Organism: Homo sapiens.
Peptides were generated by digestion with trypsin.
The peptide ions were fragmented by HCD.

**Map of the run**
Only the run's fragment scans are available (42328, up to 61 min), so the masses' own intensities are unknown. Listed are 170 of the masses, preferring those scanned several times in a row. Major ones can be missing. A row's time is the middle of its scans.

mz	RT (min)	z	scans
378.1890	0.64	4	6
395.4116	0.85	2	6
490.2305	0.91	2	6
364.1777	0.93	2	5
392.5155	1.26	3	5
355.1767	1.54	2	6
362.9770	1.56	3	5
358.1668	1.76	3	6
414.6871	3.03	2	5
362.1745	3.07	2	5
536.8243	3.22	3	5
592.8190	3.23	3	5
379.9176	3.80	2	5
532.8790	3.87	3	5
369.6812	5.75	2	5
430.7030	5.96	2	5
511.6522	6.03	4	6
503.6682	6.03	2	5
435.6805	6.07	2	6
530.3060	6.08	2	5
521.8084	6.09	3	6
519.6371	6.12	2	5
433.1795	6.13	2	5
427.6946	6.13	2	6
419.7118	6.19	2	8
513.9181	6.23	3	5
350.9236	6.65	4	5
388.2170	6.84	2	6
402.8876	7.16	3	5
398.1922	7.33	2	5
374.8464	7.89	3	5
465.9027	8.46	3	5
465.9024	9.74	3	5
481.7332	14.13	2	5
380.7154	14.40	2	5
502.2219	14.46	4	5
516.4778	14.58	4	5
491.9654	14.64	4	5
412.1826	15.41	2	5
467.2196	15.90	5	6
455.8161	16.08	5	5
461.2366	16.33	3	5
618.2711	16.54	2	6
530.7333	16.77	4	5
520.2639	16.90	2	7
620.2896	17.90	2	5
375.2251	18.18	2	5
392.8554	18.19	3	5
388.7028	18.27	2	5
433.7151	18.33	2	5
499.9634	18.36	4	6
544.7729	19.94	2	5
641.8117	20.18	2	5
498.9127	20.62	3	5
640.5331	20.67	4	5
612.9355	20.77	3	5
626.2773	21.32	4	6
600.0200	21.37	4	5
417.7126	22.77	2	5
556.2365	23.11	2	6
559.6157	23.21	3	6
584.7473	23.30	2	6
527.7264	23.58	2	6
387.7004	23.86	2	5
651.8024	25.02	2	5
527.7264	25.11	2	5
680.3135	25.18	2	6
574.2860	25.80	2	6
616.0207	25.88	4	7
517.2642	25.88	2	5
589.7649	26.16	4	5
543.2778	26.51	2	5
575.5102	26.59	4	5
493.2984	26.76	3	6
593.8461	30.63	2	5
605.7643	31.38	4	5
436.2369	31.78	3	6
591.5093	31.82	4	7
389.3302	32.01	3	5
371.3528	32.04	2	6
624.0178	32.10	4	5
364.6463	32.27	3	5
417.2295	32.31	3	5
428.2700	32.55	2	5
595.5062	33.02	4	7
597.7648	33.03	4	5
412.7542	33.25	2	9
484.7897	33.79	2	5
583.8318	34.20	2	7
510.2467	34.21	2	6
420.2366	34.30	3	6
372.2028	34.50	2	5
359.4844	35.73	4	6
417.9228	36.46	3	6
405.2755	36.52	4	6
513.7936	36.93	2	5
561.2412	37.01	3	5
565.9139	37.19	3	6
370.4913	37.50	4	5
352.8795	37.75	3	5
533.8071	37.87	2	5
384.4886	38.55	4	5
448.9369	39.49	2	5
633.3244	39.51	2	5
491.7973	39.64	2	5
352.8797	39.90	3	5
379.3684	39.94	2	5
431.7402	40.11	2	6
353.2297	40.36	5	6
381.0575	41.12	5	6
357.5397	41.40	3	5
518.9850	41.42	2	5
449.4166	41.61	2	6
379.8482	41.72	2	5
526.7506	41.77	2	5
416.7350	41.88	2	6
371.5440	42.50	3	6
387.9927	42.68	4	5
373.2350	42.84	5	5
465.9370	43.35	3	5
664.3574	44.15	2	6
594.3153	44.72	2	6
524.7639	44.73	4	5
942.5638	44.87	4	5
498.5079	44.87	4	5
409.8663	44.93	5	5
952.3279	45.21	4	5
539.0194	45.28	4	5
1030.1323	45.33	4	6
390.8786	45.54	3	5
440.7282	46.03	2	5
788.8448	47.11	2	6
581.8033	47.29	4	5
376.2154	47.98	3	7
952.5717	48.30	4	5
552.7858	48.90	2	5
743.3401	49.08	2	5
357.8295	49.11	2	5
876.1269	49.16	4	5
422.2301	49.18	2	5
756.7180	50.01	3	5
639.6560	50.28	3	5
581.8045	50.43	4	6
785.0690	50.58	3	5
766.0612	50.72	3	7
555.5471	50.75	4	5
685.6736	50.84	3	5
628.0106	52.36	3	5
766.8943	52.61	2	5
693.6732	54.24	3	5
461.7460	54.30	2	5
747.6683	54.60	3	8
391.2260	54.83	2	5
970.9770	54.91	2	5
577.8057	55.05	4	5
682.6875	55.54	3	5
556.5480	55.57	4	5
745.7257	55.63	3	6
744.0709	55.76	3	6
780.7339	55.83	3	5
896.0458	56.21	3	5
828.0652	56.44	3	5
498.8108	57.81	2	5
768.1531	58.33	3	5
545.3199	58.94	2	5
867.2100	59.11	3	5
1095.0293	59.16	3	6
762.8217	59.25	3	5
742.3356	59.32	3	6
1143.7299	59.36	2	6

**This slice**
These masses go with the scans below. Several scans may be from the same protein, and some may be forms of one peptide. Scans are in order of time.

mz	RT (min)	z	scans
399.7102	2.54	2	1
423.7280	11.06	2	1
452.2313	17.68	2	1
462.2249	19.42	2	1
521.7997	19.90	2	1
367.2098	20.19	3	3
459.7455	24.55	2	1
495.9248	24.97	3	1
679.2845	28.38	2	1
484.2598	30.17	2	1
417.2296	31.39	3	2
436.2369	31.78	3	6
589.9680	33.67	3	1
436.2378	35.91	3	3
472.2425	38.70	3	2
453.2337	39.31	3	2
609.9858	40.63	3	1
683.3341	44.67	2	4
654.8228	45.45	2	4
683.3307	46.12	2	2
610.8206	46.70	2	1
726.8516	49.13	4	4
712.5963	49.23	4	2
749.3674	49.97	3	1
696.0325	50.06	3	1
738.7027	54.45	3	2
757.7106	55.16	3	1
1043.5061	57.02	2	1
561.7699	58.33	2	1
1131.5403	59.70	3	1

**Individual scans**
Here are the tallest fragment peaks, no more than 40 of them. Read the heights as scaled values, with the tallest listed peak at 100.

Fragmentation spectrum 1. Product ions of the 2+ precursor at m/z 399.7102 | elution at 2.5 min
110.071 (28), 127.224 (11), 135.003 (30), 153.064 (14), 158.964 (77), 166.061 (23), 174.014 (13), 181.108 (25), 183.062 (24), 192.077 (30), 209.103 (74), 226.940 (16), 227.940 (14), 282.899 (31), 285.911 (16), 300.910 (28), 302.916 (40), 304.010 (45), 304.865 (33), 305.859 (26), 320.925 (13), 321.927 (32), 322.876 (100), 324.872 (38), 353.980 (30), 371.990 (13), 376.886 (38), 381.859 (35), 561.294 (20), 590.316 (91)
Annotated peaks: -
Putative peptide: no reliable match

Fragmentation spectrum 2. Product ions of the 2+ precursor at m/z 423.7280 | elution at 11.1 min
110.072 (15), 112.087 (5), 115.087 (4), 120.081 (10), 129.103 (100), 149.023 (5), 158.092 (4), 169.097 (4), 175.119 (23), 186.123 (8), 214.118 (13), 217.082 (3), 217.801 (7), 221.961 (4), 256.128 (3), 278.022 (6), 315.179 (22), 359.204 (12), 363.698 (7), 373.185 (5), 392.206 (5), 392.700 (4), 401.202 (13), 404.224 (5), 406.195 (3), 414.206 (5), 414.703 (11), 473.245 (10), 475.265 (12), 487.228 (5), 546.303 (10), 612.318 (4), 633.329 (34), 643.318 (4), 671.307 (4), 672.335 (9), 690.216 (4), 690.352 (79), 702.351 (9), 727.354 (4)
Annotated peaks: {"imm R-NH3": 112.087, "a1": 129.103, "y1-NH3": 158.092, "y1": 175.119, "a2": 186.123, "b2": 214.118, "y3": 404.224, "y4": 475.265, "y5": 546.303, "y6": 633.329, "b7": 672.335, "y7": 690.352}
Putative peptide: [Carbamidomethyl]-VGSAAQTR
Assignment confidence: 80%
From: ATP synthase F(1) complex subunit alpha, mitochondrial (ATP5F1A, P25705), if the peptide is right

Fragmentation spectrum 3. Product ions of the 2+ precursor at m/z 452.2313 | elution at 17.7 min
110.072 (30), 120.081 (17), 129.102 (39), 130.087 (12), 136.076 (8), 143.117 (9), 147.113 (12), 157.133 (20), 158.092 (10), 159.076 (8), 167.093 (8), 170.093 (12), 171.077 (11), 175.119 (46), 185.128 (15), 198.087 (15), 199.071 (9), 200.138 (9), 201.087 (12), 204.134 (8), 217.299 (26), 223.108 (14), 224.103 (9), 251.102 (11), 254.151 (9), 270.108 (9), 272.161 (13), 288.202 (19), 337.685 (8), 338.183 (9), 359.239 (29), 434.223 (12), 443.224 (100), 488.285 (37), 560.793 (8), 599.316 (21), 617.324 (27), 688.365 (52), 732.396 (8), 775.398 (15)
Annotated peaks: {"AL-CO internal": 157.133, "y1-NH3": 158.092, "SA internal": 159.076, "y1": 175.119, "AL internal": 185.128, "b2-H2O": 198.087, "b2-NH3": 199.071, "AE internal": 201.087, "b3-NH3": 270.108, "y2": 288.202, "y3": 359.239, "prec-H2O(2+)": 443.224, "y4": 488.285, "y5-H2O": 599.316, "y5": 617.324, "y6": 688.365, "y7": 775.398}
Putative peptide: QSAEEALR
Assignment confidence: 99%
From: Ketohexokinase (KHK, P50053)

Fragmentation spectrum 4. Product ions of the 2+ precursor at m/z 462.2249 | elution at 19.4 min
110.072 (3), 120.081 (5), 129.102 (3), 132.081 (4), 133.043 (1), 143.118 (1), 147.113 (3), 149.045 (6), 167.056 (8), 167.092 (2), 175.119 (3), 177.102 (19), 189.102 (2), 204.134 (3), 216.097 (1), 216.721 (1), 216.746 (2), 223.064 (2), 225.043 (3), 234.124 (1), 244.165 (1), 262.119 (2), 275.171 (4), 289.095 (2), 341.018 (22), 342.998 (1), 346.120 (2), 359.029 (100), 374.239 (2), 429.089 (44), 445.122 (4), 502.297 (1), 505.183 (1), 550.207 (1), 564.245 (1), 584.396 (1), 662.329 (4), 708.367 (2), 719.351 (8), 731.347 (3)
Annotated peaks: {"imm F": 120.081, "y1-H2O": 129.102, "imm C(cam)": 133.043, "y1": 147.113, "a1": 177.102, "y2": 204.134, "a2": 234.124, "b2": 262.119, "y3": 275.171, "y4": 374.239, "y5": 502.297, "b4": 550.207, "y6": 662.329, "y7": 719.351}
Putative peptide: [Carbamidomethyl]-FGC[Carbamidomethyl]QVAGK
Assignment confidence: 75%
From: Ketohexokinase (KHK, P50053), if the peptide is right

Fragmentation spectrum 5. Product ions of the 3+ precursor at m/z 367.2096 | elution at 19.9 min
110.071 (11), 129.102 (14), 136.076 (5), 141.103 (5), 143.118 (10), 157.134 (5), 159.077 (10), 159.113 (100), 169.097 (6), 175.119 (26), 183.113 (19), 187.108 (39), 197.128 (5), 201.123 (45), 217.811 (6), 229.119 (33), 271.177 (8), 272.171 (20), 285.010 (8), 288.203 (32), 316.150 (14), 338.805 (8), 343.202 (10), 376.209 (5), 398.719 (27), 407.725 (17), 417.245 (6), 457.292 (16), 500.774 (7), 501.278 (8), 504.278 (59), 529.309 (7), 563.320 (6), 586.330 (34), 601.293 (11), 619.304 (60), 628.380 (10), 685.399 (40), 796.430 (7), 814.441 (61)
Annotated peaks: {"a2": 159.113, "b2-H2O": 169.097, "y1": 175.119, "b2": 187.108, "VE-CO internal": 201.123, "VE internal": 229.119, "y2": 272.171, "SVE internal": 316.150, "y5(2+)": 343.202, "y6-H2O(2+)": 398.719, "y6(2+)": 407.725, "y3": 457.292, "y8(2+)": 500.774, "y8(2+) 13C": 501.278, "y4": 586.330, "y5": 685.399, "y6-H2O": 796.430, "y6": 814.441}
Putative peptide: VSVEVEK[Carbamidomethyl]PR
Assignment confidence: 70%
From: Ketohexokinase (KHK, P50053), if the peptide is right

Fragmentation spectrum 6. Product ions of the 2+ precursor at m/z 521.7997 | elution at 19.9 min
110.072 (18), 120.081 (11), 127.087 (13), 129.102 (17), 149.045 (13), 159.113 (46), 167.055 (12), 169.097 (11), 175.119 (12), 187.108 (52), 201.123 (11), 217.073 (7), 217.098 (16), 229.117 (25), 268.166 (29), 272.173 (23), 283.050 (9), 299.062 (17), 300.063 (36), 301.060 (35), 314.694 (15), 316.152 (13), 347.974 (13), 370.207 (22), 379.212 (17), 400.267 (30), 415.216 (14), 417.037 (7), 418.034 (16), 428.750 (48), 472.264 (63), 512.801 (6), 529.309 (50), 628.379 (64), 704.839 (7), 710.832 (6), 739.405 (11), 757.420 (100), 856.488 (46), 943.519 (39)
Annotated peaks: {"a2": 159.113, "b2-H2O": 169.097, "y1": 175.119, "b2": 187.108, "VE-CO internal": 201.123, "VE internal": 229.117, "b3-H2O": 268.166, "y2": 272.173, "y5(2+)": 314.694, "SVE internal": 316.152, "y6-H2O(2+)": 370.207, "y6(2+)": 379.212, "y3": 400.267, "b4": 415.216, "y7(2+)": 428.750, "y8(2+)": 472.264, "y4": 529.309, "y5": 628.379, "y6-H2O": 739.405, "y6": 757.420, "y7": 856.488, "y8": 943.519}
Putative peptide: VSVEVEKPR
Assignment confidence: 99%
From: Ketohexokinase (KHK, P50053)

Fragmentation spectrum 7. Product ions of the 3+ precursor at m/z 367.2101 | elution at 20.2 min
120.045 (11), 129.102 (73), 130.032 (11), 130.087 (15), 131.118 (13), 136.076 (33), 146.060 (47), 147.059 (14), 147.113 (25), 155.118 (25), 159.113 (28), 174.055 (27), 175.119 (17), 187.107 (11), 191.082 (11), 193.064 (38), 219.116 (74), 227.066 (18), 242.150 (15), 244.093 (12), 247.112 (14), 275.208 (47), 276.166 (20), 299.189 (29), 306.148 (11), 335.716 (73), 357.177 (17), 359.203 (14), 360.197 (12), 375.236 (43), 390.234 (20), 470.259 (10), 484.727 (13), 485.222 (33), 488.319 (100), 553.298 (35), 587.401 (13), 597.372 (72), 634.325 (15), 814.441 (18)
Annotated peaks: {"a2": 159.113, "y1": 175.119, "b2": 187.107, "b5-H2O": 553.298, "y6": 814.441}
Putative peptide: VSVE[Carbamidomethyl]VEKPR
Assignment confidence: 10%
Other contenders: VSVEVEK[Carbamidomethyl]PR [10%]; VSVEVE[Carbamidomethyl]KPR [10%]
The doubt is over which residue is modified.
From: Ketohexokinase (KHK, P50053), if the peptide is right

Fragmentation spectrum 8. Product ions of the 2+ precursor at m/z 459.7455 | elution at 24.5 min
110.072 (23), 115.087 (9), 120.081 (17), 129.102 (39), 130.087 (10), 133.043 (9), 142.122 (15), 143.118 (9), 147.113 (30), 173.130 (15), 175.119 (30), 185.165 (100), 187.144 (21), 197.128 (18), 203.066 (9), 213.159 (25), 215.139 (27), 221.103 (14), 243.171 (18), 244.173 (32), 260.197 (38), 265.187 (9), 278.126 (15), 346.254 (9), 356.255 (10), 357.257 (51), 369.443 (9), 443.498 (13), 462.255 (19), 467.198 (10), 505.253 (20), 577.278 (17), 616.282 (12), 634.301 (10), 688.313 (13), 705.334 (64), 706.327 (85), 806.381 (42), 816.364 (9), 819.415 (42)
Annotated peaks: {"y1-H2O": 129.102, "y1-NH3": 130.087, "y1": 147.113, "a2": 185.165, "DS internal": 203.066, "b2": 213.159, "y2-NH3": 243.171, "y2": 260.197, "y4": 462.255, "y5": 577.278, "y6-H2O": 688.313, "y6": 706.327, "y7": 819.415}
Putative peptide: VLEDSDLK
Assignment confidence: 95%
From: Endoplasmic reticulum chaperone BiP (HSPA5, P11021)

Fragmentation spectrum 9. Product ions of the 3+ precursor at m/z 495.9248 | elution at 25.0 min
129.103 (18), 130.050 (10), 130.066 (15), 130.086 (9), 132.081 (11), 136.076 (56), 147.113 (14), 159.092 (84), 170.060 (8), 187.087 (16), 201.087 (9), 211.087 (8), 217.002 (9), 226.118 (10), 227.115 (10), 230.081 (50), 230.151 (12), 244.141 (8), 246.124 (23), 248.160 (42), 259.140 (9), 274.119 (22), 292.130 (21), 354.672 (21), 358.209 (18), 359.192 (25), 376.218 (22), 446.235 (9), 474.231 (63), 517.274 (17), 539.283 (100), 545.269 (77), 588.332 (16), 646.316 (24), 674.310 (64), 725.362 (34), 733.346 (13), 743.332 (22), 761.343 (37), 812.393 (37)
Annotated peaks: -
Putative peptide: not identified

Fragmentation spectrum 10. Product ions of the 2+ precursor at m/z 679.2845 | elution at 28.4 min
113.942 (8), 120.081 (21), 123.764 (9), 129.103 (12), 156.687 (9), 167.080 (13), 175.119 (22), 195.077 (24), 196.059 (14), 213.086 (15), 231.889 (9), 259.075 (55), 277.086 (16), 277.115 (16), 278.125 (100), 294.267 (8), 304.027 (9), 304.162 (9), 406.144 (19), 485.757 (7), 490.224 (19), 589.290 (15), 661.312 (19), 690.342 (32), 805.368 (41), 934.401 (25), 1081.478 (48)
Annotated peaks: {"imm F": 120.081, "y1": 175.119, "b2-CH4SO": 213.086, "b2-H2O": 259.075, "b2": 277.086, "FE internal": 277.115, "y2": 304.162, "b3-H2O": 406.144, "y3": 490.224, "y4": 589.290, "y5": 690.342, "y6": 805.368, "y7": 934.401, "y8": 1081.478}
Putative peptide: EM[Oxidation]FEDTVE[Carbamidomethyl]ER
Assignment confidence: 70%
From: Histone-binding protein RBBP7 (RBBP7, Q16576), if the peptide is right

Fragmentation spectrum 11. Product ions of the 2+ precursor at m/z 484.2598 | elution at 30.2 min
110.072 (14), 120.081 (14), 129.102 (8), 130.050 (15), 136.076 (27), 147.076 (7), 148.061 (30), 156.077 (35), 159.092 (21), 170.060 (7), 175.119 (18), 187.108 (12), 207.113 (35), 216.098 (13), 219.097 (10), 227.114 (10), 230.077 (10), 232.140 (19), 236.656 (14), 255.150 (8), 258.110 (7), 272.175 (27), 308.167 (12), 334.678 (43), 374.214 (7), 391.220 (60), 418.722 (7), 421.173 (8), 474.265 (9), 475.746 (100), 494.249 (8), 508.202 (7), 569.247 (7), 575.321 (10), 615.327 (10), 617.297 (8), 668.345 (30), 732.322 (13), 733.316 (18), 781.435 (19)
Annotated peaks: {"imm H": 110.072, "imm W": 159.092, "y1": 175.119, "y2": 232.140, "a2": 272.175, "y5(2+)": 334.678, "y6(2+)": 391.220, "y4": 474.265, "prec-NH3(2+)": 475.746, "b3": 494.249, "y5": 668.345, "y6": 781.435}
Putative peptide: WIH[Carbamidomethyl]IEGR
Assignment confidence: 90%
From: Ketohexokinase (KHK, P50053)

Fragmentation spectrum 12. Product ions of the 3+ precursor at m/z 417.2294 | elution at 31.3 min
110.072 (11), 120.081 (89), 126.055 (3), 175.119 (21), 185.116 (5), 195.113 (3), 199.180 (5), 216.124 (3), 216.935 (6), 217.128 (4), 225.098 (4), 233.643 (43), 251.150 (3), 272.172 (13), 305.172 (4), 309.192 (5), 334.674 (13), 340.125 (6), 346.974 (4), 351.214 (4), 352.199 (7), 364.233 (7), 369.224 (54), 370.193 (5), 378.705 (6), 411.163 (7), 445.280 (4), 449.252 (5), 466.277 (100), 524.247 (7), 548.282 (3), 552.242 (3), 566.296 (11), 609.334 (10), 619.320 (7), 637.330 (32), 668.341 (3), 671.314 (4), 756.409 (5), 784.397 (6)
Annotated peaks: {"imm H": 110.072, "imm F": 120.081, "y1": 175.119, "y3(2+)": 185.116, "PP internal": 195.113, "a2": 199.180, "HS internal": 225.098, "y4(2+)": 233.643, "LH internal": 251.150, "y2": 272.172, "HSD internal": 340.125, "y3-H2O": 351.214, "y3-NH3": 352.199, "b3": 364.233, "y3": 369.224, "HSDA internal": 411.163, "y4-NH3": 449.252, "y4": 466.277, "b5-H2O": 548.282, "b5": 566.296, "a6": 609.334, "b6-H2O": 619.320, "b6": 637.330, "a7": 756.409, "b7": 784.397}
Putative peptide: LLHSDAFPPPR
Assignment confidence: 99%
From: Ketohexokinase (KHK, P50053)

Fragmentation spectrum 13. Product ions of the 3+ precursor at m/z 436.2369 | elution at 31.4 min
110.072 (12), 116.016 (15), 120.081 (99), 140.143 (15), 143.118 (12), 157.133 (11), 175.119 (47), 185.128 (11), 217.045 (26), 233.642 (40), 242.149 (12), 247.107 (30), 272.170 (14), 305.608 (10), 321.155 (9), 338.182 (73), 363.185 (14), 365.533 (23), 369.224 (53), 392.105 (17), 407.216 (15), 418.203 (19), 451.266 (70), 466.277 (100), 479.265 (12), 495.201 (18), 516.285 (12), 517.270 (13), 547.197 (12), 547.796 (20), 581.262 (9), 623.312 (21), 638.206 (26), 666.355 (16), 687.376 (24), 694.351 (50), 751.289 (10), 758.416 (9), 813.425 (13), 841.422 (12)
Annotated peaks: {"imm H": 110.072, "imm F": 120.081, "y1": 175.119, "y4(2+)": 233.642, "y2": 272.170, "y3": 369.224, "y4": 466.277, "b5": 623.312, "a6": 666.355, "b6": 694.351, "a7": 813.425, "b7": 841.422}
Putative peptide: LLH[Carbamidomethyl]SDAFPPPR
Assignment confidence: 35%
Other contenders: [Carbamidomethyl]-LLHSDAFPPPR [20%]; LLHSD[Carbamidomethyl]AFPPPR [20%]
The doubt is over which residue is modified.
From: Ketohexokinase (KHK, P50053), if the peptide is right

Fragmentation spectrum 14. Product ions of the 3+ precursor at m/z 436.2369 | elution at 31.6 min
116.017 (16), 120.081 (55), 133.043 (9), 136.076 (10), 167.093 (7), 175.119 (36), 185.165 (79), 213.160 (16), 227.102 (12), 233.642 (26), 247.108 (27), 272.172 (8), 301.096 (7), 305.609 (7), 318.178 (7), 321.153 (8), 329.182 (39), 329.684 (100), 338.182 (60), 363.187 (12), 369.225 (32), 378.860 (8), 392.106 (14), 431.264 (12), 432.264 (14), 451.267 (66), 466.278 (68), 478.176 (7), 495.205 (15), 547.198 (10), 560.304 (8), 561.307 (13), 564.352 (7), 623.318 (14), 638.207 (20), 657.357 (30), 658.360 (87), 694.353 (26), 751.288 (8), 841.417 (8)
Annotated peaks: {"imm F": 120.081, "y1": 175.119, "y4(2+)": 233.642, "y2": 272.172, "y3": 369.225, "y4": 466.278, "b5": 623.318, "b6": 694.353, "b7": 841.417}
Putative peptide: LLH[Carbamidomethyl]SDAFPPPR
Assignment confidence: 45%
Other contenders: LLHSD[Carbamidomethyl]AFPPPR [25%]; [Carbamidomethyl]-LLHSDAFPPPR [15%]
The doubt is over which residue is modified.
From: Ketohexokinase (KHK, P50053)

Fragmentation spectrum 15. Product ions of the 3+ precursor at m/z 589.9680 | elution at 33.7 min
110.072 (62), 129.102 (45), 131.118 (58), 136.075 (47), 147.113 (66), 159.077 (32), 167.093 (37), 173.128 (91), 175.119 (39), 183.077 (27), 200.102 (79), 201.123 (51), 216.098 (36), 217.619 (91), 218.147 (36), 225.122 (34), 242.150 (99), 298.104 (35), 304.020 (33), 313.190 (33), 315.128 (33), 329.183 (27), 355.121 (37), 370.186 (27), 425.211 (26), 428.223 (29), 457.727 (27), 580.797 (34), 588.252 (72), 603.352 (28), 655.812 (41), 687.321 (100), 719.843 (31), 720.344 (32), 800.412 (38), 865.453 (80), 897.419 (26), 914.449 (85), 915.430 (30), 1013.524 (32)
Annotated peaks: {"imm H": 110.072, "y1-H2O": 129.102, "y1": 147.113, "QA internal": 200.102, "b2-NH3": 225.122, "b2": 242.150, "b3": 313.190, "QDA internal": 315.128, "C[Carbamidomethyl]H[Carbamidomethyl] internal": 355.121, "y3": 428.223, "y7(2+)": 457.727, "y4": 588.252, "y11-NH3(2+)": 655.812, "y5": 687.321, "y12-NH3(2+)": 719.843, "y12-NH3(2+) 13C": 720.344, "y6": 800.412, "y7-NH3": 897.419, "y7": 914.449, "y8": 1013.524}
Putative peptide: LQAQQDAVNIVC[Carbamidomethyl]H[Carbamidomethyl]SK
Assignment confidence: 75%
From: 26S proteasome non-ATPase regulatory subunit 4 (PSMD4, P55036), if the peptide is right

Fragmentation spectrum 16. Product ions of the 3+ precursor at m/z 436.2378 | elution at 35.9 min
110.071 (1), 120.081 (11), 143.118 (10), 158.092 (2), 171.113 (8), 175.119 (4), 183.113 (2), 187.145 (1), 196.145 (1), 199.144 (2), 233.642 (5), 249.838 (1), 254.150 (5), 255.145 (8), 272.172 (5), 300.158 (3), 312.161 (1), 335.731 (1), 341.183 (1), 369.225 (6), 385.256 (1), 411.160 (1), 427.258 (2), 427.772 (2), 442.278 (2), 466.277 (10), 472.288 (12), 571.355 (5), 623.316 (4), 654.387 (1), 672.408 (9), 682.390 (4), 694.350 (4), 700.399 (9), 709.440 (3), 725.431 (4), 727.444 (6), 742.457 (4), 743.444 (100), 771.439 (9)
Against scan 12, the neutral mass is about 57.03 Da heavier. Recurring here: that scan's y1, y2, y3, y4 and y4(2+). Moved by the same mass: scan 12's b5 to 623.316, b6 to 694.350.
Annotated peaks: {"imm H": 110.071, "imm F": 120.081, "a1": 143.118, "y1-NH3": 158.092, "b1": 171.113, "y1": 175.119, "y4(2+)": 233.642, "y2-NH3": 255.145, "y2": 272.172, "b5(2+)": 312.161, "y3": 369.225, "HSDA internal": 411.160, "y4": 466.277, "b5": 623.316, "b6": 694.350}
Putative peptide: [Carbamidomethyl]-LLHSDAFPPPR
Assignment confidence: 75%
Other contenders: LLH[Carbamidomethyl]SDAFPPPR [10%]
The doubt is over which residue is modified.
From: Ketohexokinase (KHK, P50053)

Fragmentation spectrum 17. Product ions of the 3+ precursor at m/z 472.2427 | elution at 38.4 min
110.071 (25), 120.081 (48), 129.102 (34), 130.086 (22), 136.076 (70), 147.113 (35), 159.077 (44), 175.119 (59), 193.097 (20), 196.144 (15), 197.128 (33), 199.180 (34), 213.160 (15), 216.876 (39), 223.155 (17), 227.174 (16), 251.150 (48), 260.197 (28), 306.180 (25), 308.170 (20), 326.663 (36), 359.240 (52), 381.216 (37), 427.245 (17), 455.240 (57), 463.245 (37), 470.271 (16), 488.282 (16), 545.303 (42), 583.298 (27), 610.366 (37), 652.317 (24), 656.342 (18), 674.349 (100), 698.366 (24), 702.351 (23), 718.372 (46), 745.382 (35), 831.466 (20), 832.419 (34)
Relative to scan 3, this peptide measures about 511.26 Da heavier. Shared peaks include that scan's y1, y3 and y4.
Annotated peaks: {"imm H": 110.071, "imm F": 120.081, "SA internal": 159.077, "y1": 175.119, "a2": 223.155, "b2": 251.150, "b3": 308.170, "b6-H2O(2+)": 326.663, "y3": 359.240, "a4": 427.245, "b4": 455.240, "y4-H2O": 470.271, "y4": 488.282, "b5": 583.298, "b6-H2O": 652.317, "y5-H2O": 656.342, "y5": 674.349, "y6": 745.382, "y7": 832.419}
Putative peptide: HLGFQSAE[Carbamidomethyl]EALR
Assignment confidence: 50%
Other contenders: HLGFQSAEE[Carbamidomethyl]ALR [25%]
The doubt is over which residue is modified.
From: Ketohexokinase (KHK, P50053), if the peptide is right

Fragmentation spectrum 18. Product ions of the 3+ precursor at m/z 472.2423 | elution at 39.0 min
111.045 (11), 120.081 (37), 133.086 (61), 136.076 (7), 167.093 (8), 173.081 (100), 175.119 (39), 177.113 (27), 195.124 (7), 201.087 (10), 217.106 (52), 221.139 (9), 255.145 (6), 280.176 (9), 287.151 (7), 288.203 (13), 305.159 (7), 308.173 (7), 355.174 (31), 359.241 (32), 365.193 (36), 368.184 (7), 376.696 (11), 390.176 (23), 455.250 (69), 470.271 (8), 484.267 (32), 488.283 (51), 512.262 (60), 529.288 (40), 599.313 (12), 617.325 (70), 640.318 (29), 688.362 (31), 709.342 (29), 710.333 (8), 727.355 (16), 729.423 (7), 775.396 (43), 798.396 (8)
Annotated peaks: {"imm F": 120.081, "a1": 167.093, "y1": 175.119, "AE internal": 201.087, "a2": 280.176, "y2": 288.203, "b2": 308.173, "b6-H2O(2+)": 355.174, "y3": 359.241, "b3": 365.193, "y4-H2O": 470.271, "a4": 484.267, "y4": 488.283, "b4": 512.262, "y5-H2O": 599.313, "y5": 617.325, "b5": 640.318, "y6": 688.362, "b6-H2O": 709.342, "b6-NH3": 710.333, "b6": 727.355, "y7": 775.396, "b7": 798.396}
Putative peptide: H[Carbamidomethyl]LGFQSAEEALR
Assignment confidence: 35%
Other contenders: [Carbamidomethyl]-HLGFQSAEEALR [35%]
The doubt is over which residue is modified.
From: Ketohexokinase (KHK, P50053), if the peptide is right

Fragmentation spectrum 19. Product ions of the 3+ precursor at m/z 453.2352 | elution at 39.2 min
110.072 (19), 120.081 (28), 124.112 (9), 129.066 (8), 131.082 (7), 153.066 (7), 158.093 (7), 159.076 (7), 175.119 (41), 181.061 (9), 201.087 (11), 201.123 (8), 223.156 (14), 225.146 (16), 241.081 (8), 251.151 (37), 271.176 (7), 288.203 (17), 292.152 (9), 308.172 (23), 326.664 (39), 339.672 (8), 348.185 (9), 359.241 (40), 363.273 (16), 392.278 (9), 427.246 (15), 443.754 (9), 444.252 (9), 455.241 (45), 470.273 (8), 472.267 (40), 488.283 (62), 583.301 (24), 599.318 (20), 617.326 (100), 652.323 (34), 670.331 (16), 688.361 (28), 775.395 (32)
Against scan 3, the neutral mass is about 454.24 Da heavier. Recurring here: scan 3's y1, y2, y3, y4, y5, y6 and y7.
Annotated peaks: {"imm H": 110.072, "imm F": 120.081, "SA-CO internal": 131.082, "y1-NH3": 158.093, "SA internal": 159.076, "y1": 175.119, "AE internal": 201.087, "a2": 223.156, "b2": 251.151, "y2-NH3": 271.176, "y2": 288.203, "b5(2+)": 292.152, "b3": 308.172, "b6-H2O(2+)": 326.664, "y3": 359.241, "a4": 427.246, "b4": 455.241, "y4-H2O": 470.273, "y4": 488.283, "b5": 583.301, "y5-H2O": 599.318, "y5": 617.326, "b6-H2O": 652.323, "b6": 670.331, "y6": 688.361, "y7": 775.395}
Putative peptide: HLGFQSAEEALR
Assignment confidence: 99%
From: Ketohexokinase (KHK, P50053)

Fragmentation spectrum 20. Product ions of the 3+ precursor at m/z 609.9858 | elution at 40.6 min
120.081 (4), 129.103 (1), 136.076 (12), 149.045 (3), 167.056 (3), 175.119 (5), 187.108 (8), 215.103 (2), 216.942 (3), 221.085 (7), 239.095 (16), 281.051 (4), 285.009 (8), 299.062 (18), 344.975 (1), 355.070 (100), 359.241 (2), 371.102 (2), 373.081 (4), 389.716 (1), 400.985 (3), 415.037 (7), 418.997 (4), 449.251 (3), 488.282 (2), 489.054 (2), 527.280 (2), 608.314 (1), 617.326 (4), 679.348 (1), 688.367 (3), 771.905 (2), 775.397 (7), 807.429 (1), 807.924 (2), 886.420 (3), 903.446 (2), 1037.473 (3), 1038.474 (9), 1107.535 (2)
Against scan 19, the neutral mass is about 470.25 Da heavier. The peaks in common include that scan's y1, y3, y4, y5, y6 and y7. Shifted by that mass, divided by the ion's charge: scan 19's b5(2+) to 527.280 (b9(2+) here).
Annotated peaks: {"imm F": 120.081, "y1": 175.119, "a2": 187.108, "b2": 215.103, "y3": 359.241, "b7(2+)": 389.716, "y4": 488.282, "b9(2+)": 527.280, "b5": 608.314, "y5": 617.326, "y12(2+)": 679.348, "y6": 688.367, "y13(2+)": 771.905, "y7": 775.397, "y14(2+)": 807.429, "y14(2+) 13C": 807.924, "y8-NH3": 886.420, "y8": 903.446, "y10": 1107.535}
Putative peptide: DVAK[Carbamidomethyl]HLGFQSAEEALR
Assignment confidence: 80%
Other contenders: DVAKH[Carbamidomethyl]LGFQSAEEALR [10%]
The doubt is over which residue is modified.
From: Ketohexokinase (KHK, P50053)

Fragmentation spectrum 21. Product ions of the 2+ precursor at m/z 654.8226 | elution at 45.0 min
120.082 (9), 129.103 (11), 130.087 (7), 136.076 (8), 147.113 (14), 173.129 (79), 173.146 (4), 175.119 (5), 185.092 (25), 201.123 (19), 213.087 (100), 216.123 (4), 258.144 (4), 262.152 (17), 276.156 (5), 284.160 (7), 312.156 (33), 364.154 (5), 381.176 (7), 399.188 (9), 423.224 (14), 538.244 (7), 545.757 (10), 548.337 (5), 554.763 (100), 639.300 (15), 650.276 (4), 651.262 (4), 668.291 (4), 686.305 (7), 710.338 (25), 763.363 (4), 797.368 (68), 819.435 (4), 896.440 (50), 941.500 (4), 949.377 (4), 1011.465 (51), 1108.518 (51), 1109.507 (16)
Annotated peaks: {"imm F": 120.082, "y1-H2O": 129.103, "y1-NH3": 130.087, "y1": 147.113, "a2": 173.129, "PD-CO internal": 185.092, "b2": 201.123, "PD internal": 213.087, "y2-H2O": 258.144, "y2": 276.156, "PDV internal": 312.156, "TDF internal": 364.154, "y7(2+)": 399.188, "y3": 423.224, "y10-H2O(2+)": 545.757, "y10(2+)": 554.763, "y5": 639.300, "y6": 710.338, "y7": 797.368, "y8": 896.440, "y9": 1011.465, "y10": 1108.518}
Putative peptide: SLPDVSATDFEK
Assignment confidence: 99%
From: Ketohexokinase (KHK, P50053)

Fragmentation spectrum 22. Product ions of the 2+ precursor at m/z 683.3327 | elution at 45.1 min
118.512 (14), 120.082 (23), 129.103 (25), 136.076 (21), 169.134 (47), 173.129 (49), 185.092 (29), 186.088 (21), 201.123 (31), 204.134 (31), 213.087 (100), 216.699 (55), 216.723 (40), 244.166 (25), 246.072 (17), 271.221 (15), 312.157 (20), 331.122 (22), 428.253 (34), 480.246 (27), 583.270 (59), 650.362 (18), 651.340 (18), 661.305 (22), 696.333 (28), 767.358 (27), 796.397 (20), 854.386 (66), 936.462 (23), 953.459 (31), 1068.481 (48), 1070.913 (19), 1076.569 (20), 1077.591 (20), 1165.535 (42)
Against scan 21, the neutral mass is about 57.02 Da heavier. Shared peaks include scan 21's b2. Shifted by that mass: scan 21's y3 to 480.246, y5 to 696.333, y6 to 767.358, y7 to 854.386, y8 to 953.459.
Annotated peaks: {"imm F": 120.082, "y1-H2O": 129.103, "a2": 173.129, "b2": 201.123, "PDV internal": 312.157, "y3": 480.246, "y10(2+)": 583.270, "y5": 696.333, "y6": 767.358, "y7": 854.386, "y8": 953.459, "y9": 1068.481, "y10": 1165.535}
Putative peptide: SLPDVSATDFE[Carbamidomethyl]K
Assignment confidence: 50%
Other contenders: SLPDVSATDFEK[Carbamidomethyl] [20%]
The doubt is over which residue is modified.
From: Ketohexokinase (KHK, P50053), if the peptide is right

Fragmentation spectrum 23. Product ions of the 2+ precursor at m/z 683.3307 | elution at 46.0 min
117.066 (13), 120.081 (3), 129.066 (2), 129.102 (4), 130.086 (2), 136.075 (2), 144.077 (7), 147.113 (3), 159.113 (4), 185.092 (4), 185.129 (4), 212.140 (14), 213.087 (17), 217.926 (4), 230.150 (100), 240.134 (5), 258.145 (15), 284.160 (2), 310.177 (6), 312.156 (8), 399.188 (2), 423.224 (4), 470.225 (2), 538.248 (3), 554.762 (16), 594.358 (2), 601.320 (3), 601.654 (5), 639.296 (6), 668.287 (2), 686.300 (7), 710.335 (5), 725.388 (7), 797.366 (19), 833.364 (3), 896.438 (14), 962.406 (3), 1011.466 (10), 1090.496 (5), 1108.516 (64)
Relative to scan 21, this peptide measures about 57.02 Da heavier. The peaks in common include that scan's y5, y6, y7, y7(2+), y8, y9, y10 and y10(2+). Shifted by that mass: scan 21's b2 to 258.145.
Annotated peaks: {"a1": 117.066, "imm F": 120.081, "y1-H2O": 129.102, "y1-NH3": 130.086, "y1": 147.113, "PD-CO internal": 185.092, "PD internal": 213.087, "a2": 230.150, "b2-H2O": 240.134, "b2": 258.145, "PDV internal": 312.156, "y7(2+)": 399.188, "y3": 423.224, "b4": 470.225, "y4": 538.248, "y10(2+)": 554.762, "y5": 639.296, "y6": 710.335, "y7": 797.366, "y8": 896.438, "y9": 1011.466, "b10": 1090.496, "y10": 1108.516}
Putative peptide: [Carbamidomethyl]-SLPDVSATDFEK
Assignment confidence: 60%
From: Ketohexokinase (KHK, P50053), if the peptide is right

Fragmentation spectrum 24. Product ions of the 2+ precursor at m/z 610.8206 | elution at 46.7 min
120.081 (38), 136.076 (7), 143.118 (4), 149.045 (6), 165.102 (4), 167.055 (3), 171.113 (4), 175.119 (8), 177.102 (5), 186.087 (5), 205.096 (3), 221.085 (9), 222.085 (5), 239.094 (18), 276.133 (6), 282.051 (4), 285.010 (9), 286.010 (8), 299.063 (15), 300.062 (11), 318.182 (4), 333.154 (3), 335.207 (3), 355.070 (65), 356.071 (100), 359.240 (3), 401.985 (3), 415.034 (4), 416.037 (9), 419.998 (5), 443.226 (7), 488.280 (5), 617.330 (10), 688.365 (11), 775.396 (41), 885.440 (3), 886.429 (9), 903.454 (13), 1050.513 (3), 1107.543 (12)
Compared with scan 19, the neutral mass is about 137.06 Da lighter. The peaks in common include scan 19's y1, y3, y4, y5, y6 and y7. Moved by the same mass: that scan's b3 to 171.113 (b2 here), b4 to 318.182 (b3 here).
Annotated peaks: {"imm F": 120.081, "a2": 143.118, "b2": 171.113, "y1": 175.119, "b3": 318.182, "GFQ internal": 333.154, "y3": 359.240, "y8-H2O(2+)": 443.226, "y4": 488.280, "y5": 617.330, "y6": 688.365, "y7": 775.396, "y8-H2O": 885.440, "y8-NH3": 886.429, "y8": 903.454, "y9": 1050.513, "y10": 1107.543}
Putative peptide: LGFQSAEEALR
Assignment confidence: 99%
From: Ketohexokinase (KHK, P50053)

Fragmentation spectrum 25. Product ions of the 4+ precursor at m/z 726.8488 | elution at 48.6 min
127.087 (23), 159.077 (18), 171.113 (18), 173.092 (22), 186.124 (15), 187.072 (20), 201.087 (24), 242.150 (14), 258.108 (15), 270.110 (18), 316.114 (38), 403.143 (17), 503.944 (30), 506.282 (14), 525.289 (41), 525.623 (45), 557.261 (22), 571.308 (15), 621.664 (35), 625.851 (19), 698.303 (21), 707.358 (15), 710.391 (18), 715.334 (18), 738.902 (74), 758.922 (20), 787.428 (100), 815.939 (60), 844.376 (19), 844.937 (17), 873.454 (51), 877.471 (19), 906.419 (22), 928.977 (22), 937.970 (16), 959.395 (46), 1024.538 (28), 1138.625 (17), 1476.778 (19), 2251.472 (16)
Annotated peaks: {"SA internal": 159.077, "b2": 171.113, "TA internal": 173.092, "GE internal": 187.072, "AE internal": 201.087, "EQ internal": 258.108, "DGP internal": 270.110, "GEE internal": 316.114, "y14(3+)": 525.289, "y14(3+) 13C": 525.623, "b5": 557.261, "y11(2+)": 625.851, "b7-NH3": 698.303, "b7": 715.334, "y13(2+)": 738.902, "y14(2+)": 787.428, "y15(2+)": 815.939, "b8": 844.376, "y16(2+)": 873.454, "y8": 877.471, "y17-H2O(2+)": 928.977, "y17(2+)": 937.970, "b9": 959.395, "y9": 1024.538, "y13": 1476.778}
Putative peptide: IGEEQSAEDAEDGPPELLFIH[Carbamidomethyl]GGHTAK
Assignment confidence: 20%
Other contenders: IGEEQSAEDAEDGPPELLFIHGGH[Carbamidomethyl]TAK [20%]; IGEEQSAEDAEDGPPELLFIHGGHTAK[Carbamidomethyl] [5%]
The doubt is over which residue is modified.
From: Histone-binding protein RBBP7 (RBBP7, Q16576), if the peptide is right

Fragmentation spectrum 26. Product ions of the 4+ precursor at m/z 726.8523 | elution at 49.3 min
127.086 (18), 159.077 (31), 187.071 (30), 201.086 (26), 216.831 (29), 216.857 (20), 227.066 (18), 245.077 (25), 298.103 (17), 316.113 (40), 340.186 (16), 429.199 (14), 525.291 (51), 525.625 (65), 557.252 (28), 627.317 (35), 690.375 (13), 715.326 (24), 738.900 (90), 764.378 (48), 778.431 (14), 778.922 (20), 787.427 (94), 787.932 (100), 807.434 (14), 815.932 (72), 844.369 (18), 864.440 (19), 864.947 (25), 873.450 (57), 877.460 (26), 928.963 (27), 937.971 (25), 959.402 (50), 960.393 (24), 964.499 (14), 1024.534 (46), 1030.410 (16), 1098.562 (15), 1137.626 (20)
Annotated peaks: {"SA internal": 159.077, "GE internal": 187.071, "AE internal": 201.086, "ED-H2O internal": 227.066, "ED internal": 245.077, "GEE-H2O internal": 298.103, "GEE internal": 316.113, "PEL internal": 340.186, "b4": 429.199, "y14(3+)": 525.291, "y14(3+) 13C": 525.625, "b5": 557.252, "y6": 627.317, "y12(2+)": 690.375, "b7": 715.326, "y13(2+)": 738.900, "y7": 764.378, "y14-H2O(2+)": 778.431, "y14-NH3(2+)": 778.922, "y14(2+)": 787.427, "y14(2+) 13C": 787.932, "y15-NH3(2+)": 807.434, "y15(2+)": 815.932, "b8": 844.369, "y16-H2O(2+)": 864.440, "y16-NH3(2+)": 864.947, "y16(2+)": 873.450, "y8": 877.460, "y17-H2O(2+)": 928.963, "y17(2+)": 937.971, "b9": 959.402, "y18-H2O(2+)": 964.499, "y9": 1024.534, "y10": 1137.626}
Putative peptide: IGEEQSAEDAEDGPPELLFIHGGH[Carbamidomethyl]TAK
Assignment confidence: 60%
Other contenders: IGEEQSAEDAEDGPPELLFIHGGHTAK[Carbamidomethyl] [5%]
The doubt is over which residue is modified.
From: Histone-binding protein RBBP7 (RBBP7, Q16576), if the peptide is right

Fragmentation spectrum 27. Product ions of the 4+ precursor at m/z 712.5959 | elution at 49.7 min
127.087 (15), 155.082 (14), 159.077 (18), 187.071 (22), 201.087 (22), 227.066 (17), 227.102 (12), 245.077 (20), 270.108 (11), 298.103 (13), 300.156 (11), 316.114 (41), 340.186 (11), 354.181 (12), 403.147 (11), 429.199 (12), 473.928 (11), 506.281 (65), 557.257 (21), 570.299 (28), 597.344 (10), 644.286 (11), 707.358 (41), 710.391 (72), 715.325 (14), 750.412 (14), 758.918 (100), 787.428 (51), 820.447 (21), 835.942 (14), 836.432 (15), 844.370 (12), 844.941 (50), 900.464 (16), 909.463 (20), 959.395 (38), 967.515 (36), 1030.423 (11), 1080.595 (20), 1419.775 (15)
Annotated peaks: {"GP-CO internal": 127.087, "GP internal": 155.082, "SA internal": 159.077, "GE internal": 187.071, "AE internal": 201.087, "ED-H2O internal": 227.066, "PE internal": 227.102, "ED internal": 245.077, "DGP internal": 270.108, "GEE-H2O internal": 298.103, "b3": 300.156, "GEE internal": 316.114, "PEL internal": 340.186, "y7(2+)": 354.181, "SAED internal": 403.147, "b4": 429.199, "y13(3+)": 473.928, "y14(3+)": 506.281, "b5": 557.257, "y6": 570.299, "y11(2+)": 597.344, "b6": 644.286, "y7": 707.358, "y13(2+)": 710.391, "b7": 715.325, "y14(2+)": 758.918, "y15(2+)": 787.428, "y8": 820.447, "y16-H2O(2+)": 835.942, "y16-NH3(2+)": 836.432, "b8": 844.370, "y16(2+)": 844.941, "y17-H2O(2+)": 900.464, "y17(2+)": 909.463, "b9": 959.395, "y9": 967.515, "y10": 1080.595, "y13": 1419.775}
Putative peptide: IGEEQSAEDAEDGPPELLFIHGGHTAK
Assignment confidence: 99%
From: Histone-binding protein RBBP7 (RBBP7, Q16576)

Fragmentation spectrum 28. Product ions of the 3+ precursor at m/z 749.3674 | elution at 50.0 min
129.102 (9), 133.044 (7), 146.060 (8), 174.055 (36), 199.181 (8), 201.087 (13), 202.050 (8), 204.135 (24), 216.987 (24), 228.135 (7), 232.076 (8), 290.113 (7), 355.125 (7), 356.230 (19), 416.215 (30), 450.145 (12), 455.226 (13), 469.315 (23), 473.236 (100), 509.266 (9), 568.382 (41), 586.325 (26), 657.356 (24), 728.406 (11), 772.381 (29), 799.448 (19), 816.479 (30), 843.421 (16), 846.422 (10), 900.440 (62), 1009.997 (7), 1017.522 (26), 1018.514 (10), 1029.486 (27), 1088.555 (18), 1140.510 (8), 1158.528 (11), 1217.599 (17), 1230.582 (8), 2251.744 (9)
Annotated peaks: {"y1-H2O": 129.102, "imm C(cam)": 133.044, "AE internal": 201.087, "y2": 204.135, "GAV internal": 228.135, "C[Carbamidomethyl]A internal": 232.076, "AW[Dioxidation] internal": 290.113, "b4": 356.230, "y4": 416.215, "C[Carbamidomethyl]AW[Dioxidation] internal": 450.145, "y5-H2O": 455.226, "b5": 469.315, "y5": 473.236, "b9(2+)": 509.266, "b6": 568.382, "y6": 586.325, "y7": 657.356, "b7": 728.406, "y8": 772.381, "b8": 799.448, "y9": 843.421, "y10": 900.440, "b9": 1017.522, "y11": 1029.486, "b10": 1088.555, "y12-H2O": 1140.510, "y12": 1158.528, "b11": 1217.599}
Putative peptide: KGAVLVC[Carbamidomethyl]AW[Dioxidation]AEEGADALGPDGK
Assignment confidence: 90%
From: Ketohexokinase (KHK, P50053)

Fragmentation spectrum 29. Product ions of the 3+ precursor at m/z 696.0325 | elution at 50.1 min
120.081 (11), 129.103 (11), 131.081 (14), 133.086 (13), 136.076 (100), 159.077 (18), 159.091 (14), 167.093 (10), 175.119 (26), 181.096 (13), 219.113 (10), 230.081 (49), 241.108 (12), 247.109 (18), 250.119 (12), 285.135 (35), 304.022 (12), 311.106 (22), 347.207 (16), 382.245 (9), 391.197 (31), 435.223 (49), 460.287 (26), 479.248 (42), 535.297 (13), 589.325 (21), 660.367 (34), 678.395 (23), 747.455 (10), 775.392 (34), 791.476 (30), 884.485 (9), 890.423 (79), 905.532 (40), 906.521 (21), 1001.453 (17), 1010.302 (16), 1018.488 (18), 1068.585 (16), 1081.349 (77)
Annotated peaks: {"a2": 131.081, "imm Y": 136.076, "b2": 159.077, "y1": 175.119, "y3": 347.207, "INY internal": 391.197, "y4": 460.287, "H[Carbamidomethyl]LIN internal": 535.297, "y5": 589.325, "y6": 660.367, "b6": 678.395, "y7": 775.392, "b7": 791.476, "y8": 890.423, "b8": 905.532, "y9-NH3": 1001.453, "y9": 1018.488, "b9": 1068.585}
Putative peptide: SAIVH[Carbamidomethyl]LINYQDDAELATR
Assignment confidence: 35%
From: Junction plakoglobin (JUP, P14923), if the peptide is right

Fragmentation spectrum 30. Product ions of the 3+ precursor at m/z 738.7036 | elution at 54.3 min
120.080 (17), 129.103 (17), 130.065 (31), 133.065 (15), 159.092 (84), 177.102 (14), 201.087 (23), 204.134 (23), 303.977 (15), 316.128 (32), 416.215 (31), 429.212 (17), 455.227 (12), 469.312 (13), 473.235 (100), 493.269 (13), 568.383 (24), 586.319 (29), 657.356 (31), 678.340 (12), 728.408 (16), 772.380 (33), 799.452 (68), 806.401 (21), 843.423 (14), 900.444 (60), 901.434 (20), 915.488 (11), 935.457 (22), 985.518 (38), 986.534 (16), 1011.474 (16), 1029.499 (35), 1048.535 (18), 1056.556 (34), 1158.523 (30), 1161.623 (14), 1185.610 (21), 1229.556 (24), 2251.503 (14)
Compared with scan 28, the neutral mass is about 31.99 Da lighter. Shared peaks include that scan's y5, y6, y7, y8, y9, y10, y11 and y12. Moved by the same mass, divided by the ion's charge: that scan's b9 to 985.518, b9(2+) to 493.269, b10 to 1056.556, b11 to 1185.610.
Annotated peaks: {"b3-H2O(2+)": 120.080, "y1-H2O": 129.103, "imm W": 159.092, "AE internal": 201.087, "y2": 204.134, "y4": 416.215, "y5-H2O": 455.227, "b5": 469.312, "y5": 473.235, "b9(2+)": 493.269, "b6": 568.383, "y6": 586.319, "y7": 657.356, "b7": 728.408, "y8": 772.380, "b8": 799.452, "y9": 843.423, "y10": 900.444, "b9": 985.518, "y11-H2O": 1011.474, "y11": 1029.499, "b10": 1056.556, "y12": 1158.523, "b11": 1185.610, "y13": 1229.556}
Putative peptide: KGAVLVC[Carbamidomethyl]AWAEEGADALGPDGK
Assignment confidence: 99%
From: Ketohexokinase (KHK, P50053)

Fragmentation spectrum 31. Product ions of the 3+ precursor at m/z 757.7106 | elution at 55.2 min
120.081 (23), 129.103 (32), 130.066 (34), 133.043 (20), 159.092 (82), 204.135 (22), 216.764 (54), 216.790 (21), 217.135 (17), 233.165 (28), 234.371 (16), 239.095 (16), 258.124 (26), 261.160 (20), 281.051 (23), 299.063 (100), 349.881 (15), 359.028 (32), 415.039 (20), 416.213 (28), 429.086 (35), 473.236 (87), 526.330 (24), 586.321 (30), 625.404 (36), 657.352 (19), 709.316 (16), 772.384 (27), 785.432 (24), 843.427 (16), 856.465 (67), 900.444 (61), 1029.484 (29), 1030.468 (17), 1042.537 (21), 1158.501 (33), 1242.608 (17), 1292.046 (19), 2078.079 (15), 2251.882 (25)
Annotated peaks: {"y1-H2O": 129.103, "imm C(cam)": 133.043, "imm W": 159.092, "y2": 204.135, "AW internal": 258.124, "y4": 416.213, "y5": 473.236, "b5": 526.330, "y6": 586.321, "b6": 625.404, "y7": 657.352, "y8": 772.384, "b7": 785.432, "y9": 843.427, "b8": 856.465, "y10": 900.444, "y11": 1029.484, "b9": 1042.537, "b11": 1242.608}
Putative peptide: K[Carbamidomethyl]GAVLVC[Carbamidomethyl]AWAEEGADALGPDGK
Assignment confidence: 25%
Other contenders: [Carbamidomethyl]-KGAVLVC[Carbamidomethyl]AWAEEGADALGPDGK [25%]
The doubt is over which residue is modified.
From: Ketohexokinase (KHK, P50053), if the peptide is right

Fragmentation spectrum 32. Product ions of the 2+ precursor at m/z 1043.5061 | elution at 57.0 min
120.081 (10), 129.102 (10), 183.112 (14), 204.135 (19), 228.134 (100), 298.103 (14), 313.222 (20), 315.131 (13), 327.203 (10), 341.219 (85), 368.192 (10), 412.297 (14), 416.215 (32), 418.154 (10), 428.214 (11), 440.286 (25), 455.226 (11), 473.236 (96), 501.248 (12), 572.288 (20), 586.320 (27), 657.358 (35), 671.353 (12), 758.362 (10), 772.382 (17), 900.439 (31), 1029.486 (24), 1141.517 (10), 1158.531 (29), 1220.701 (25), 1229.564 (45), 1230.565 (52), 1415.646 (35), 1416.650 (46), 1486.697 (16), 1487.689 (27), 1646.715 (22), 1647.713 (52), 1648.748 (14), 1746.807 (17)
Compared with scan 30, the neutral mass is about 128.09 Da lighter. The peaks in common include that scan's y5, y6, y7, y8, y10, y11, y12 and y13. Moved by the same mass: scan 30's b5 to 341.219 (b4 here), b6 to 440.286 (b5 here), b8 to 671.353 (b7 here).
Annotated peaks: {"y1-H2O": 129.102, "y2": 204.135, "b3": 228.134, "a4": 313.222, "GADA internal": 315.131, "b4": 341.219, "y4": 416.215, "C[Carbamidomethyl]AW internal": 418.154, "b5": 440.286, "y5-H2O": 455.226, "y5": 473.236, "y6": 586.320, "y7": 657.358, "b7": 671.353, "y8": 772.382, "y10": 900.439, "y11": 1029.486, "y12": 1158.531, "y13": 1229.564, "y13 13C": 1230.565, "y14": 1415.646, "y14 13C": 1416.650, "y16": 1646.715}
Putative peptide: GAVLVC[Carbamidomethyl]AWAEEGADALGPDGK
Assignment confidence: 99%
From: Ketohexokinase (KHK, P50053)

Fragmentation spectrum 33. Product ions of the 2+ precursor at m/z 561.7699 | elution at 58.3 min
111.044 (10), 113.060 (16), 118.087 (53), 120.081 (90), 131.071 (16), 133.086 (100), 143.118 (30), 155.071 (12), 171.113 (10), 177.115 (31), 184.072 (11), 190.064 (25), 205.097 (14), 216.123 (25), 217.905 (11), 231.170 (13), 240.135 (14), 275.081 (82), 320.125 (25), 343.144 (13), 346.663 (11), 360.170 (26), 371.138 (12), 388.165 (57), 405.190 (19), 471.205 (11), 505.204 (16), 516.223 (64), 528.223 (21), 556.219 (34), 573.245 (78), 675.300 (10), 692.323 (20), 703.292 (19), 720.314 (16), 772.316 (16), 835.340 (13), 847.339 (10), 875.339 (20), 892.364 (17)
Annotated peaks: {"y1": 118.087, "imm F": 120.081, "GL-CO internal": 143.118, "GL internal": 171.113, "a1": 190.064, "GF internal": 205.097, "y2": 231.170, "b2": 275.081, "GFD internal": 320.125, "a3": 360.170, "b3": 388.165, "b4": 516.223, "b5-NH3": 556.219, "b5": 573.245, "a6": 692.323, "b6-NH3": 703.292, "b6": 720.314, "b7": 835.340, "b8-NH3": 875.339, "b8": 892.364}
Putative peptide: [Carbamidomethyl]-C[Carbamidomethyl]GLQGFDGIV
Assignment confidence: 75%
From: Ketohexokinase (KHK, P50053), if the peptide is right

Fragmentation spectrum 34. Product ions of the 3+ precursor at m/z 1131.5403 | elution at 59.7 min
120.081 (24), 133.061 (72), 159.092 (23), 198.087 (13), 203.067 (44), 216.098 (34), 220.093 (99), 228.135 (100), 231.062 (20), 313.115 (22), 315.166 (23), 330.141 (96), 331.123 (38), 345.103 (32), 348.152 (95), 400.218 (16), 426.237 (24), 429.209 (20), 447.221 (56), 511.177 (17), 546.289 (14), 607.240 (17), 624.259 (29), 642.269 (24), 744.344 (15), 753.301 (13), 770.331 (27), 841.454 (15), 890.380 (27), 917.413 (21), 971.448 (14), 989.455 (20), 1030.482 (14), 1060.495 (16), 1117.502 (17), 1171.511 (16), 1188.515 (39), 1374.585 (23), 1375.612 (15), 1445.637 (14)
Annotated peaks: {"imm F": 120.081, "y1": 133.061, "imm W": 159.092, "TN-H2O internal": 198.087, "a2": 203.067, "TN internal": 216.098, "y2": 220.093, "NI internal": 228.135, "b2": 231.062, "VQS internal": 315.166, "y3-H2O": 330.141, "y3-NH3": 331.123, "b3": 345.103, "y3": 348.152, "ALTN internal": 400.218, "PSLQ internal": 426.237, "y4-H2O": 429.209, "y4": 447.221, "b5-H2O": 511.177, "y5": 546.289, "b6-H2O": 624.259, "b6": 642.269, "b7-NH3": 753.301, "b7": 770.331, "b11": 1188.515, "b12": 1374.585, "b13": 1445.637}
Putative peptide: DDNPSLQFEAAWALTNIASGTSEQTQAVVQSN
Assignment confidence: 90%
From: Importin subunit alpha-3 (KPNA4, O00629)

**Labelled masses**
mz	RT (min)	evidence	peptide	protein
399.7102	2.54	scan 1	unlabelled	-
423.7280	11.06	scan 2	[Carbamidomethyl]-VGSAAQTR (uncertain)	ATP5F1A, if the peptide is right
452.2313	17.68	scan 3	QSAEEALR	KHK
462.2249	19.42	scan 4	[Carbamidomethyl]-FGC[Carbamidomethyl]QVAGK (uncertain)	KHK, if the peptide is right
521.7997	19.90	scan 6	VSVEVEKPR	KHK
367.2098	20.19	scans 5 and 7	VSVEVEK[Carbamidomethyl]PR (uncertain)	KHK, if the peptide is right
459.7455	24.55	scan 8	VLEDSDLK	HSPA5
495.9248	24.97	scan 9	unlabelled	-
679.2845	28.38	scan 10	EM[Oxidation]FEDTVE[Carbamidomethyl]ER (uncertain)	RBBP7, if the peptide is right
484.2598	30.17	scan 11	WIH[Carbamidomethyl]IEGR	KHK
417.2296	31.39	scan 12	LLHSDAFPPPR	KHK
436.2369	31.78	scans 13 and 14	LLH[Carbamidomethyl]SDAFPPPR (site uncertain)	KHK
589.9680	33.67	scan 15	LQAQQDAVNIVC[Carbamidomethyl]H[Carbamidomethyl]SK (uncertain)	PSMD4, if the peptide is right
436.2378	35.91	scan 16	[Carbamidomethyl]-LLHSDAFPPPR (site uncertain)	KHK
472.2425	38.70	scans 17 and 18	HLGFQSAE[Carbamidomethyl]EALR (uncertain)	KHK, if the peptide is right
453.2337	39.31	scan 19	HLGFQSAEEALR	KHK
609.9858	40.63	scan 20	DVAK[Carbamidomethyl]HLGFQSAEEALR (site uncertain)	KHK
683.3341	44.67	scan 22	SLPDVSATDFE[Carbamidomethyl]K (uncertain)	KHK, if the peptide is right
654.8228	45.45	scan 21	SLPDVSATDFEK	KHK
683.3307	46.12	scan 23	[Carbamidomethyl]-SLPDVSATDFEK (uncertain)	KHK, if the peptide is right
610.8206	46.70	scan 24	LGFQSAEEALR	KHK
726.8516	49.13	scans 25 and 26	IGEEQSAEDAEDGPPELLFIHGGH[Carbamidomethyl]TAK (uncertain)	RBBP7, if the peptide is right
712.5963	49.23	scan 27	IGEEQSAEDAEDGPPELLFIHGGHTAK	RBBP7
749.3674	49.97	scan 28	KGAVLVC[Carbamidomethyl]AW[Dioxidation]AEEGADALGPDGK	KHK
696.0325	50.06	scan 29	SAIVH[Carbamidomethyl]LINYQDDAELATR (only a guess)	JUP, if the peptide is right
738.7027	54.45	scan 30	KGAVLVC[Carbamidomethyl]AWAEEGADALGPDGK	KHK
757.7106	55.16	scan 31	K[Carbamidomethyl]GAVLVC[Carbamidomethyl]AWAEEGADALGPDGK (only a guess)	KHK, if the peptide is right
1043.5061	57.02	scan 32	GAVLVC[Carbamidomethyl]AWAEEGADALGPDGK	KHK
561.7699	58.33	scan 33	[Carbamidomethyl]-C[Carbamidomethyl]GLQGFDGIV (uncertain)	KHK, if the peptide is right
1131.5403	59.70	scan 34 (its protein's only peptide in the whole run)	DDNPSLQFEAAWALTNIASGTSEQTQAVVQSN	KPNA4 (rests on one peptide)

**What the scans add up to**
- Scans 3, 6, 11, 12, 14, 16, 19, 20, 21, 24, 28, 30 and 32: 10 peptides of Ketohexokinase (KHK, P50053). These scans cover residues 116-127, 135-141, 168-176, 194-209 and 217-249 of its 298 residues. Scans 4, 5, 7, 13, 17, 18, 22, 23, 31 and 33 may belong here too.